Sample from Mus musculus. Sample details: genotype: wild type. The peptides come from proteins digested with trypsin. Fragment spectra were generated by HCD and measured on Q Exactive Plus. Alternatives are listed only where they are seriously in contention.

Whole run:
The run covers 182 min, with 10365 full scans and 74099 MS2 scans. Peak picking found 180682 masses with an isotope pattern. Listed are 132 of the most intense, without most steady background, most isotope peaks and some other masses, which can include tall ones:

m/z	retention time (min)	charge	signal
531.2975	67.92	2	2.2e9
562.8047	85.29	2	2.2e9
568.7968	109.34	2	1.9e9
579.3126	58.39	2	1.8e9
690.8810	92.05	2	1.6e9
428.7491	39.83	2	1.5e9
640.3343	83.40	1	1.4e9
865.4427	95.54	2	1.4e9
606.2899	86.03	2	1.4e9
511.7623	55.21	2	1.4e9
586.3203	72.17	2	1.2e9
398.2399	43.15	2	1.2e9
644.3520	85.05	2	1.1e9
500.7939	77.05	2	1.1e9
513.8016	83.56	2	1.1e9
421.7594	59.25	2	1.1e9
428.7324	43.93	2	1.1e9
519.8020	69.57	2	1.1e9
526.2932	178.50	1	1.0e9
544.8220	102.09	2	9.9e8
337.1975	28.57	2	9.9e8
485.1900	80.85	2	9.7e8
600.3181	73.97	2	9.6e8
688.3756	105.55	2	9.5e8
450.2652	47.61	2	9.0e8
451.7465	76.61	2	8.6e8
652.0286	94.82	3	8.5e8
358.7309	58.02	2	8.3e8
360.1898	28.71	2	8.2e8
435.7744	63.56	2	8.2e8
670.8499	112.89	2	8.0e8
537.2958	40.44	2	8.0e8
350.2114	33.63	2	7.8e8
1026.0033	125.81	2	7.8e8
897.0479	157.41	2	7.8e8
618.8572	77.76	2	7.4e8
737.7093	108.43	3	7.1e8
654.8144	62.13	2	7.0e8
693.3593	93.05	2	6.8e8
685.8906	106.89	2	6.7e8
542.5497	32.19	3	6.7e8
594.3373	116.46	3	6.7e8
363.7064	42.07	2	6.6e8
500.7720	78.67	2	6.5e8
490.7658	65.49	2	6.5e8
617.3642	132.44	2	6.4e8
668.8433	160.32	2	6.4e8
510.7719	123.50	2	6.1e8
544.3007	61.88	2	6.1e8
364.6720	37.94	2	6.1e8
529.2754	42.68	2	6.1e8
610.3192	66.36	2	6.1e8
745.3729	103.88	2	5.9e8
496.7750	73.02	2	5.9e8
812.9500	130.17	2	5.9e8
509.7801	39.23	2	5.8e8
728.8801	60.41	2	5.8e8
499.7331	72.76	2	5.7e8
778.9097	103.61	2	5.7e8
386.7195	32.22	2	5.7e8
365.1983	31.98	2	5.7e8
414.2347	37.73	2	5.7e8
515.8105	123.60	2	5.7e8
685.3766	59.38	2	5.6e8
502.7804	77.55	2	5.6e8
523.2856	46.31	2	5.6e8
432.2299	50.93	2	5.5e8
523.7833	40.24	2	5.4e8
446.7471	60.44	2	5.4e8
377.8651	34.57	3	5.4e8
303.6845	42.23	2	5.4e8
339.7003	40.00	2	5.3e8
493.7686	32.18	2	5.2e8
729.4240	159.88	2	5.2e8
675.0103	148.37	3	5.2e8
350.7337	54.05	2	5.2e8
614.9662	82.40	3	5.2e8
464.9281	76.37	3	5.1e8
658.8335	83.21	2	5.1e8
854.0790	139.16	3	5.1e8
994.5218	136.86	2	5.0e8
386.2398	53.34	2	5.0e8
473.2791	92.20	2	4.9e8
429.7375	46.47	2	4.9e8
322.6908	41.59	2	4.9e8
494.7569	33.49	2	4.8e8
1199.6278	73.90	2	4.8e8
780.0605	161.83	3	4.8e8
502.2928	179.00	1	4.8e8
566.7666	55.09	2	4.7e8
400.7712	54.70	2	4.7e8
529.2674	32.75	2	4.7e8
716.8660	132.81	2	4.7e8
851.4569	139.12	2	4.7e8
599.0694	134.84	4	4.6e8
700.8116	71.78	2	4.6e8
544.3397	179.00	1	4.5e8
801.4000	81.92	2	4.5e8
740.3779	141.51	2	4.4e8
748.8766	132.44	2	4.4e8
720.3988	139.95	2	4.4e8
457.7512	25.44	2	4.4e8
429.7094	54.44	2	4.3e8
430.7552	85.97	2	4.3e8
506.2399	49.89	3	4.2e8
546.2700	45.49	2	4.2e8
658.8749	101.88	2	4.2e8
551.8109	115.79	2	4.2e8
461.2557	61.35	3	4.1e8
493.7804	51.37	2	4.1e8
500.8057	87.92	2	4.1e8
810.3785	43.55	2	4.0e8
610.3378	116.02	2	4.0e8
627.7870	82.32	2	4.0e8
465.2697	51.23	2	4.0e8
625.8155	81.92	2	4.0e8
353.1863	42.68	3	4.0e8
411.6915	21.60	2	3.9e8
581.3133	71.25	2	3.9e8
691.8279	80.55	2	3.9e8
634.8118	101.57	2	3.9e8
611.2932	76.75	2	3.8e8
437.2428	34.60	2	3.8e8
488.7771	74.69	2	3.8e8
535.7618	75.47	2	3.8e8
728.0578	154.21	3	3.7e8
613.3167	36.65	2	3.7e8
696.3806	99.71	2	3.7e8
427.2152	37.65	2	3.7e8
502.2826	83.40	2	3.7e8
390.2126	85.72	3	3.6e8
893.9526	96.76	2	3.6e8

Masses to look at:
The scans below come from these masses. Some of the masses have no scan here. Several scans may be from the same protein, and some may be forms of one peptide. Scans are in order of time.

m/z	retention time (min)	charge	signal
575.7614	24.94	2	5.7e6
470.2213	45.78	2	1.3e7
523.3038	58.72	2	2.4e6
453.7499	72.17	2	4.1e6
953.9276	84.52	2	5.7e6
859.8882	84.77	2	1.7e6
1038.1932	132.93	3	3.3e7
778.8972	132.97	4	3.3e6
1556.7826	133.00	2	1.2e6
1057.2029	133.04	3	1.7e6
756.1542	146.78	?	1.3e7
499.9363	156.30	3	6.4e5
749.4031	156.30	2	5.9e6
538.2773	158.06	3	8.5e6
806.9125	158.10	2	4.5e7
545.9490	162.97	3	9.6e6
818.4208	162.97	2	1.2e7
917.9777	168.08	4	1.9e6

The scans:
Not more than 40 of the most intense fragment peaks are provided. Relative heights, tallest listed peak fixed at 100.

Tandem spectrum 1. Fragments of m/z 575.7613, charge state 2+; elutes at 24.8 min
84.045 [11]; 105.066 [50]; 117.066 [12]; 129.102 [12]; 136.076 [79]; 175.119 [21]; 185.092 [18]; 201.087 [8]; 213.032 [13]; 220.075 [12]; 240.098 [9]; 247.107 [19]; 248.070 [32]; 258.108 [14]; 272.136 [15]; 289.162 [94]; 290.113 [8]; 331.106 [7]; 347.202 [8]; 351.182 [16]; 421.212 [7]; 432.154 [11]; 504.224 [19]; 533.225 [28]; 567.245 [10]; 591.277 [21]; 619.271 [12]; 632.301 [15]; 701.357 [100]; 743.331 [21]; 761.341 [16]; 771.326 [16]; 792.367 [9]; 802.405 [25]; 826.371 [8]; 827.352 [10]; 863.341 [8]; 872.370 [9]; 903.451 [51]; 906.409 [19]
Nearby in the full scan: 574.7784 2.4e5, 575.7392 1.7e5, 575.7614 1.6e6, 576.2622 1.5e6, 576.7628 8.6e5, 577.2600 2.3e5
First choice: SC(+57.02)TTPQEATR, probability 99%
Assignments: 701.36 -> y6 | 903.45 -> y8 | 248.07 -> b2 | 802.41 -> y7 | 175.12 -> y1 | 351.18 -> y6++ | 220.08 -> a2 | 84.05 -> immonium E-H2O | 432.15 -> b4-H2O | 567.25 -> p-NH3++ | 347.20 -> y3 | 331.11 -> b3-H2O

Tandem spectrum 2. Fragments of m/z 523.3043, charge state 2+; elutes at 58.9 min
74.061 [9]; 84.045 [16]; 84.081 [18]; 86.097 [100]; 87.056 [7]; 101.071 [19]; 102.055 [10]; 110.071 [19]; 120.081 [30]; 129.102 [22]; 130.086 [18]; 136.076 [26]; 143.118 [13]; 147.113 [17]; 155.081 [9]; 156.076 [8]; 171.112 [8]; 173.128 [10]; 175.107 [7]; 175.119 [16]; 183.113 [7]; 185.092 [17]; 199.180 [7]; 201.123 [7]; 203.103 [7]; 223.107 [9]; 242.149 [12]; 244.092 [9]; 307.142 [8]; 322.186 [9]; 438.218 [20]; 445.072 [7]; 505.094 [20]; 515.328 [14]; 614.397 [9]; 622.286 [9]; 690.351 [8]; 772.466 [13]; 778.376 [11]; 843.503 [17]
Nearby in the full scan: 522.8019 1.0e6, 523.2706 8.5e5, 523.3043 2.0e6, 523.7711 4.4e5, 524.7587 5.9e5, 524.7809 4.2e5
First choice: TTASAVAVGLR, probability 99%
Assignments: 86.10 -> immonium L/I | 843.50 -> y9 | 185.09 -> b2-H2O | 175.12 -> y1 | 515.33 -> y5 | 772.47 -> y8 | 242.15 -> internal AVA | 614.40 -> y6 | 74.06 -> a1 | 175.11 -> a2 | 203.10 -> b2

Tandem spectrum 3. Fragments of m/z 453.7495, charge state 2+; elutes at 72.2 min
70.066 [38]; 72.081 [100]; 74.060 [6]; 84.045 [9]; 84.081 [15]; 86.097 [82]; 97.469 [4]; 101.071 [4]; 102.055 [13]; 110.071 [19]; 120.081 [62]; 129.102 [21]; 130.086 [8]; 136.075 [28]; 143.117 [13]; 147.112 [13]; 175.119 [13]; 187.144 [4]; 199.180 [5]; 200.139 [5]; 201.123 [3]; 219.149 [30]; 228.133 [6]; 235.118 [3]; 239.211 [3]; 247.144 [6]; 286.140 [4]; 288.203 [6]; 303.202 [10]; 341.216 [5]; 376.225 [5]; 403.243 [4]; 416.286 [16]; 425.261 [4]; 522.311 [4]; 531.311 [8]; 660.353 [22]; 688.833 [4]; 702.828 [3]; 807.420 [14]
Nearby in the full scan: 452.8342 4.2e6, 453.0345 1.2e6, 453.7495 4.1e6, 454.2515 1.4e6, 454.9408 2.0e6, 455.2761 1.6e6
First choice: VFEDLGVK, probability 99%
Assignments: 72.08 -> immonium V | 86.10 -> immonium L/I | 120.08 -> immonium F | 219.15 -> a2 | 660.35 -> y6 | 129.10 -> y1-H2O | 416.29 -> y4 | 84.08 -> immonium K-NH3 | 807.42 -> y7 | 102.06 -> immonium E | 147.11 -> y1 | 303.20 -> y3 | 84.05 -> immonium E-H2O | 130.09 -> y1-NH3 | 531.31 -> y5 | 247.14 -> b2 | 286.14 -> internal DLG

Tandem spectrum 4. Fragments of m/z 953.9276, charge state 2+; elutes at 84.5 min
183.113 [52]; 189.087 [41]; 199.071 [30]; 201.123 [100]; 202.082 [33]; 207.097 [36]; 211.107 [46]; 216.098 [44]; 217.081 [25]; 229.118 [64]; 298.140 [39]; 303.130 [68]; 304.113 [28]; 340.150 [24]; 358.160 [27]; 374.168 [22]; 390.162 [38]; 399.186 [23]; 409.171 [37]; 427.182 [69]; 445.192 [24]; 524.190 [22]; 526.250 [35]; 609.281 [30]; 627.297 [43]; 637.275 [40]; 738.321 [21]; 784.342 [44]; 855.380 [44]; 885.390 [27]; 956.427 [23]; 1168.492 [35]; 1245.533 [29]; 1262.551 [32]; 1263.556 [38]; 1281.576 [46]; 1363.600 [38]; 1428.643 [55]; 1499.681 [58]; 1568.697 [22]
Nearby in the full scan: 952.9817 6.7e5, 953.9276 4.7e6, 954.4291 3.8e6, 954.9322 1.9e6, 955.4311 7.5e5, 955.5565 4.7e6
First choice: EVESVTPEHC(+57.02)IFASNTS, probability 99%
Assignments: 201.12 -> a2 | 427.18 -> b4-H2O | 303.13 -> y3-H2O | 229.12 -> b2 | 1499.68 -> b13 | 1428.64 -> b12 | 211.11 -> b2-H2O | 1281.58 -> b11 | 784.34 -> internal PEHC(+57.02)IF | 216.10 -> internal NT | 627.30 -> b6-H2O | 189.09 -> y2-H2O | 637.28 -> internal PEHC(+57.02)I | 1263.56 -> b11-H2O | 390.16 -> y4-H2O | 1363.60 -> y12 | 207.10 -> y2 | 1168.49 -> b10 | 526.25 -> b5-H2O | 202.08 -> internal SN | 1262.55 -> y11 | 199.07 -> internal ES-H2O | 304.11 -> y3-NH3 | 358.16 -> b3 | 217.08 -> internal ES | 340.15 -> b3-H2O | 445.19 -> b4 | 524.19 -> internal PEHC(+57.02) | 1568.70 -> b14-H2O | 374.17 -> internal ASNT

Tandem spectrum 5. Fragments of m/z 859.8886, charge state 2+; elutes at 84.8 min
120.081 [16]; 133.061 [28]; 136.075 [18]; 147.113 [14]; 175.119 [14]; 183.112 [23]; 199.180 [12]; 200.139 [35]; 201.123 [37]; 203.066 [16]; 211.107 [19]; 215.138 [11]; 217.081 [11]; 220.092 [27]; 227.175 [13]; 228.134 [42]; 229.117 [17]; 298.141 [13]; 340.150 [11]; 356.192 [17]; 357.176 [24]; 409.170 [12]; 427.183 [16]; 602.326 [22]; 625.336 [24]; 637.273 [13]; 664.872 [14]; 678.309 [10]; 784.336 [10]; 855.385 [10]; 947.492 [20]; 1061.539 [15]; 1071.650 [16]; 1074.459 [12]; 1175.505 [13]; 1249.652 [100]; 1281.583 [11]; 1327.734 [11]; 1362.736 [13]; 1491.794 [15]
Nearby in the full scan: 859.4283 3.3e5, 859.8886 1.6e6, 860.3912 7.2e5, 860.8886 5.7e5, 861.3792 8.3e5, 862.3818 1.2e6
Against scan 4, this peptide measures about 188.08 Da lighter. Shared peaks include scan 4's b2 and b11. Moved by the same mass: scan 4's y11 to 1074.46 (y9 here), y12 to 1175.51 (y10 here).
First choice: EVESVTPEHC(+57.02)IFASN, probability 90%
Assignments: 201.12 -> a2 | 133.06 -> y1 | 220.09 -> y2 | 211.11 -> b2-H2O | 229.12 -> b2 | 120.08 -> immonium F | 427.18 -> b4-H2O | 203.07 -> y2-NH3 | 637.27 -> internal PEHC(+57.02)I | 1175.51 -> y10 | 1074.46 -> y9 | 340.15 -> b3-H2O | 1281.58 -> b11 | 784.34 -> internal PEHC(+57.02)IF

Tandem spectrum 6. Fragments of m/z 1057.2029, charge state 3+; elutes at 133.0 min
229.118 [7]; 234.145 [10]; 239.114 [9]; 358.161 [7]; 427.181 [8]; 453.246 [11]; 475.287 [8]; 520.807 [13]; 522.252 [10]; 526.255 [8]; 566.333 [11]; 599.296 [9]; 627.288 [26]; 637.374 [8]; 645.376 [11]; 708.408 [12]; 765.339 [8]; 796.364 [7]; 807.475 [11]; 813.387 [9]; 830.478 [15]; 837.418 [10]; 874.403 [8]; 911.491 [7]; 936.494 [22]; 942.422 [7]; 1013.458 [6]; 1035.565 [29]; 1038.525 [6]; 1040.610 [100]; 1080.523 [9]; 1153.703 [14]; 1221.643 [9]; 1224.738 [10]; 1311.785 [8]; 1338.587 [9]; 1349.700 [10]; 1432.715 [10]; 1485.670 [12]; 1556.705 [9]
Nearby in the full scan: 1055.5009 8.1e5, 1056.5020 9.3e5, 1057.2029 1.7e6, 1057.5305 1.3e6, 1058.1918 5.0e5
First choice: EVESVTPEH(+57.02)C(+57.02)IFASNTSALPINQIAAVSK, probability 35%; else something else, probability 65%
Assignments: 1040.61 -> y10 | 830.48 -> y8 | 1153.70 -> y11 | 520.81 -> y10++ | 1485.67 -> b12 | 566.33 -> internal PINQI | 453.25 -> internal PINQ | 1224.74 -> y12 | 234.15 -> y2 | 1556.71 -> b13 | 1338.59 -> b11 | 475.29 -> y5 | 526.26 -> b5-H2O | 427.18 -> b4-H2O | 229.12 -> b2 | 358.16 -> b3

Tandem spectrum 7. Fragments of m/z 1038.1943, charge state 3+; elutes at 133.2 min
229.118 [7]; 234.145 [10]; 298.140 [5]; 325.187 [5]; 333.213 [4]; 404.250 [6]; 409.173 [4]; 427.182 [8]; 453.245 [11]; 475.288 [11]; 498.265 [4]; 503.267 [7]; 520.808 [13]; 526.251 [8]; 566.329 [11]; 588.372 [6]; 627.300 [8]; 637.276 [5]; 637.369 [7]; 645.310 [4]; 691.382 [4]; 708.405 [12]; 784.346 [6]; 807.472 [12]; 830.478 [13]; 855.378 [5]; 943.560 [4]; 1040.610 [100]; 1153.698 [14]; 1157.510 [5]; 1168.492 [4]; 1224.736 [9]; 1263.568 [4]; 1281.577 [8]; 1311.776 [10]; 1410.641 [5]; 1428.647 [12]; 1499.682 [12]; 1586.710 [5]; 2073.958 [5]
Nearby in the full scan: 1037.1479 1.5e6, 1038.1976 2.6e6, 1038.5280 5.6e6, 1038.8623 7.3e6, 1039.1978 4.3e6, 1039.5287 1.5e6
Relative to scan 4, the neutral mass is about 1205.72 Da heavier. The peaks in common include scan 4's b2, b10, b11, b12 and b13.
First choice: EVESVTPEHC(+57.02)IFASNTSALPINQIAAVSK, probability 99%
Assignments: 1040.61 -> y10 | 1153.70 -> y11 | 830.48 -> y8 | 520.81 -> y10++ | 1499.68 -> b13 | 1428.65 -> b12 | 566.33 -> internal PINQI | 475.29 -> y5 | 453.25 -> internal PINQ | 234.15 -> y2 | 1224.74 -> y12 | 1281.58 -> b11 | 427.18 -> b4-H2O | 526.25 -> b5-H2O | 627.30 -> b6-H2O | 637.37 -> internal PINQIA | 229.12 -> b2 | 404.25 -> y4 | 784.35 -> internal PEHC(+57.02)IF | 588.37 -> y6 | 1586.71 -> b14 | 1410.64 -> b12-H2O | 637.28 -> internal PEHC(+57.02)I | 325.19 -> internal PIN | 943.56 -> y9 | 1263.57 -> b11-H2O | 645.31 -> b6 | 333.21 -> y3 | 1168.49 -> b10

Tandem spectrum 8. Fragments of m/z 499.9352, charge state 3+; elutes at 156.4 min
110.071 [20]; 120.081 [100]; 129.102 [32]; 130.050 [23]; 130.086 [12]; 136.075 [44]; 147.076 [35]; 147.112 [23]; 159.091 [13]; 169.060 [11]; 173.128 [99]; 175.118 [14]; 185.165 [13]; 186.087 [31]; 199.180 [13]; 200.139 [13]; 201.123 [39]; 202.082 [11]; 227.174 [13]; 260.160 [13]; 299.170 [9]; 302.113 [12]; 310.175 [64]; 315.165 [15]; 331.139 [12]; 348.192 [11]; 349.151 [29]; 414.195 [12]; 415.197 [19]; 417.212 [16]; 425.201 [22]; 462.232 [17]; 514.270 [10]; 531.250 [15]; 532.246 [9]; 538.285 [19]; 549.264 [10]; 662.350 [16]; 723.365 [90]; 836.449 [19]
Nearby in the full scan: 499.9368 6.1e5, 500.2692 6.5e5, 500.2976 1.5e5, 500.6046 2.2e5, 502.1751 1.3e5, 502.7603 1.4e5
First choice: SIFSNLIGQLDYK, probability 99%
Assignments: 120.08 -> immonium F | 173.13 -> a2 | 723.37 -> y6 | 310.18 -> y2 | 136.08 -> immonium Y | 201.12 -> b2 | 147.08 -> y2-NH3++ | 129.10 -> y1-H2O | 186.09 -> internal GQ | 349.15 -> internal FSN | 147.11 -> y1 | 425.20 -> y3 | 836.45 -> y7 | 538.29 -> y4 | 462.23 -> internal IFSN | 417.21 -> b4-H2O | 662.35 -> b6 | 531.25 -> b5-H2O | 315.17 -> internal SNL | 199.18 -> internal LI-CO | 227.17 -> internal LI | 414.20 -> internal GQLD | 130.09 -> y1-NH3 | 331.14 -> internal FSN-H2O | 348.19 -> b3 | 202.08 -> internal SN | 549.26 -> b5 | 299.17 -> internal IGQ

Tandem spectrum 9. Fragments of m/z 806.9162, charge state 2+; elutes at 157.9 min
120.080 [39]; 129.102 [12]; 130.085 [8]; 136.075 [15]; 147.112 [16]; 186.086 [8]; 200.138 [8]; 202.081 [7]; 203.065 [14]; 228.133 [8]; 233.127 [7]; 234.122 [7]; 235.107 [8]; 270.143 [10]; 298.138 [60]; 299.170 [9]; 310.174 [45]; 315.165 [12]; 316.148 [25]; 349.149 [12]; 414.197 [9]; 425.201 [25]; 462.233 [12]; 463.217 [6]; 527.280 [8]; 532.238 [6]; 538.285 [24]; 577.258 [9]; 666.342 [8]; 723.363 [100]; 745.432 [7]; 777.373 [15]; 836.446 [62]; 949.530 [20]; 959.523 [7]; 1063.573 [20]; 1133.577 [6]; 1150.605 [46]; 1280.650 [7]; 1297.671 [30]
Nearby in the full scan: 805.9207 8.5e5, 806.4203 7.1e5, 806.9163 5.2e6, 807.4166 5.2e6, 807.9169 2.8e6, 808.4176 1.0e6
Compared with scan 8, the neutral mass is about 115.03 Da heavier. Shared peaks include that scan's y1, y2, y3, y4, y6 and y7. Shifted by that mass: that scan's b2 to 316.15 (b3 here), b3 to 463.22 (b4 here), b6 to 777.37 (b7 here).
First choice: DSIFSNLIGQLDYK, probability 99%
Assignments: 723.36 -> y6 | 836.45 -> y7 | 298.14 -> b3-H2O | 1150.61 -> y10 | 310.17 -> y2 | 120.08 -> immonium F | 1297.67 -> y11 | 316.15 -> b3 | 425.20 -> y3 | 538.29 -> y4 | 1063.57 -> y9 | 949.53 -> y8 | 147.11 -> y1 | 136.08 -> immonium Y | 777.37 -> b7 | 203.07 -> b2 | 315.17 -> internal SNL | 462.23 -> internal IFSN | 129.10 -> y1-H2O | 349.15 -> internal FSN | 299.17 -> internal IGQ | 414.20 -> internal GQLD | 200.14 -> internal NL-CO | 186.09 -> internal GQ | 666.34 -> y5 | 130.09 -> y1-NH3 | 235.11 -> internal FS | 228.13 -> internal NL | 202.08 -> internal SN | 1280.65 -> y11-NH3 | 1133.58 -> y10-NH3 | 532.24 -> b5-H2O | 463.22 -> b4

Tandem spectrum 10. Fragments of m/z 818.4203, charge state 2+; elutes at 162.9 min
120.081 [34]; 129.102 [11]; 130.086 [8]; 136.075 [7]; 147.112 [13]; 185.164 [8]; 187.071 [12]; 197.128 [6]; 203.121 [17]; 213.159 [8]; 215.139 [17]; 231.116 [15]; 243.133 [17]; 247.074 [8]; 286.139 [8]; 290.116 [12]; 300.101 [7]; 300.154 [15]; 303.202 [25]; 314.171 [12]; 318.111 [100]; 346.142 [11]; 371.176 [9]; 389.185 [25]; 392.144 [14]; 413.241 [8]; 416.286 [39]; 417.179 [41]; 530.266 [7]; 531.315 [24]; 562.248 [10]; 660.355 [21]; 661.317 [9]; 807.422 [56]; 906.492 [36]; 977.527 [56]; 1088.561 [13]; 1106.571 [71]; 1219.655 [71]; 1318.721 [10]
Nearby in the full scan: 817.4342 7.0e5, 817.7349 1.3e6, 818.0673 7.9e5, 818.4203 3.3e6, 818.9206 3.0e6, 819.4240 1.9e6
Relative to scan 3, the neutral mass is about 729.34 Da heavier. Recurring here: that scan's y1, y3, y4, y5, y6 and y7.
First choice: ADMVIEAVFEDLGVK, probability 99%
Assignments: 318.11 -> b3 | 1219.66 -> y11 | 1106.57 -> y10 | 807.42 -> y7 | 977.53 -> y9 | 417.18 -> b4 | 416.29 -> y4 | 906.49 -> y8 | 120.08 -> immonium F | 303.20 -> y3 | 389.19 -> a4 | 531.32 -> y5 | 660.36 -> y6 | 203.12 -> internal MV-CO | 215.14 -> internal IE-CO | 243.13 -> internal IE | 300.15 -> internal EAV | 231.12 -> internal MV | 392.14 -> internal FED | 1088.56 -> y10-H2O | 147.11 -> y1 | 187.07 -> b2 | 290.12 -> a3 | 314.17 -> internal IEA | 129.10 -> y1-H2O | 346.14 -> internal DMV | 1318.72 -> y12 | 286.14 -> internal DLG | 247.07 -> internal DM | 413.24 -> internal VIEA | 185.16 -> internal VI-CO | 213.16 -> internal VI | 130.09 -> y1-NH3 | 300.10 -> b3-H2O | 530.27 -> b5

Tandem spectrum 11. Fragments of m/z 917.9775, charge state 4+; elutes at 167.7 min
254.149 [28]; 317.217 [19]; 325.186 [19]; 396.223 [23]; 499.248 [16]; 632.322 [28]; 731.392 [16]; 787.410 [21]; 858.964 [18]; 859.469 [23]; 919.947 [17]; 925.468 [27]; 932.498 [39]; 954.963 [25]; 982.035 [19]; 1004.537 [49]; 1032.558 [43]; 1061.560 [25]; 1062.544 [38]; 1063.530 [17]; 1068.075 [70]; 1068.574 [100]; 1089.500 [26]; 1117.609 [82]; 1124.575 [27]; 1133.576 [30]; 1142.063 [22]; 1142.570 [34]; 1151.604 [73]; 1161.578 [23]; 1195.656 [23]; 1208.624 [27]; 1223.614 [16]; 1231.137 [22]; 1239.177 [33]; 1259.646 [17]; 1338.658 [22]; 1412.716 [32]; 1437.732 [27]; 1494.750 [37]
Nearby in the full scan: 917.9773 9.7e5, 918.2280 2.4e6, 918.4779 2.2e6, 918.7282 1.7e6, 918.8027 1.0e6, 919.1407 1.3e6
First choice: KLDALTTGFGFPVGAATLADEVGVDVAQH(+57.02)VAEDLGK, probability 40%; else something else, probability 60%
Assignments: 1151.60 -> b11 | 1004.54 -> b10 | 1494.75 -> y14 | 632.32 -> y6 | 254.15 -> internal PVG | 1437.73 -> y13 | 925.47 -> y8 | 1124.58 -> y10 | 954.96 -> y18++ | 1161.58 -> y23++ | 396.22 -> internal PVGAA | 1338.66 -> y12 | 317.22 -> y3 | 325.19 -> internal PVGA | 1259.65 -> y25++ | 731.39 -> y7

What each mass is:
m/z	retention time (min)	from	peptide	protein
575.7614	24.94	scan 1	SC(+57.02)TTPQEATR	Hadha
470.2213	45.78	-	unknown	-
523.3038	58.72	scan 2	TTASAVAVGLR	Hadha
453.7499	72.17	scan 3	VFEDLGVK	Hadha
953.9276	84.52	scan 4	EVESVTPEHC(+57.02)IFASNTS	Hadha
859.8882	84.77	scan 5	EVESVTPEHC(+57.02)IFASN	Hadha
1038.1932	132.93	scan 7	EVESVTPEHC(+57.02)IFASNTSALPINQIAAVSK	Hadha
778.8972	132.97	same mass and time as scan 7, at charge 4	EVESVTPEHC(+57.02)IFASNTSALPINQIAAVSK	Hadha
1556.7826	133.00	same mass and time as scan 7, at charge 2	EVESVTPEHC(+57.02)IFASNTSALPINQIAAVSK	Hadha
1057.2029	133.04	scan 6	EVESVTPEH(+57.02)C(+57.02)IFASNTSALPINQIAAVSK (only a guess)	Hadha, if the peptide is right
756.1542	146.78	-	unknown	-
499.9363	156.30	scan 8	SIFSNLIGQLDYK	Hadha
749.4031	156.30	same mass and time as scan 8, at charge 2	SIFSNLIGQLDYK	Hadha
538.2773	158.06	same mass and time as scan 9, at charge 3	DSIFSNLIGQLDYK	Hadha
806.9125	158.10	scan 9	DSIFSNLIGQLDYK	Hadha
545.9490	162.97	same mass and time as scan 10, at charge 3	ADMVIEAVFEDLGVK	Hadha
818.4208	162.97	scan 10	ADMVIEAVFEDLGVK	Hadha
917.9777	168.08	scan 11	KLDALTTGFGFPVGAATLADEVGVDVAQH(+57.02)VAEDLGK (only a guess)	Hadha, if the peptide is right

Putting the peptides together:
- Scans 1, 2, 3, 4, 5, 7, 8, 9 and 10: 9 peptides of Trifunctional enzyme subunit alpha, mitochondrial (Hadha, Q8BMS1). These scans cover residues 109-118, 423-436, 441-455, 461-489 and 521-531 of its 763 residues. Scans 6 and 11 may belong here too.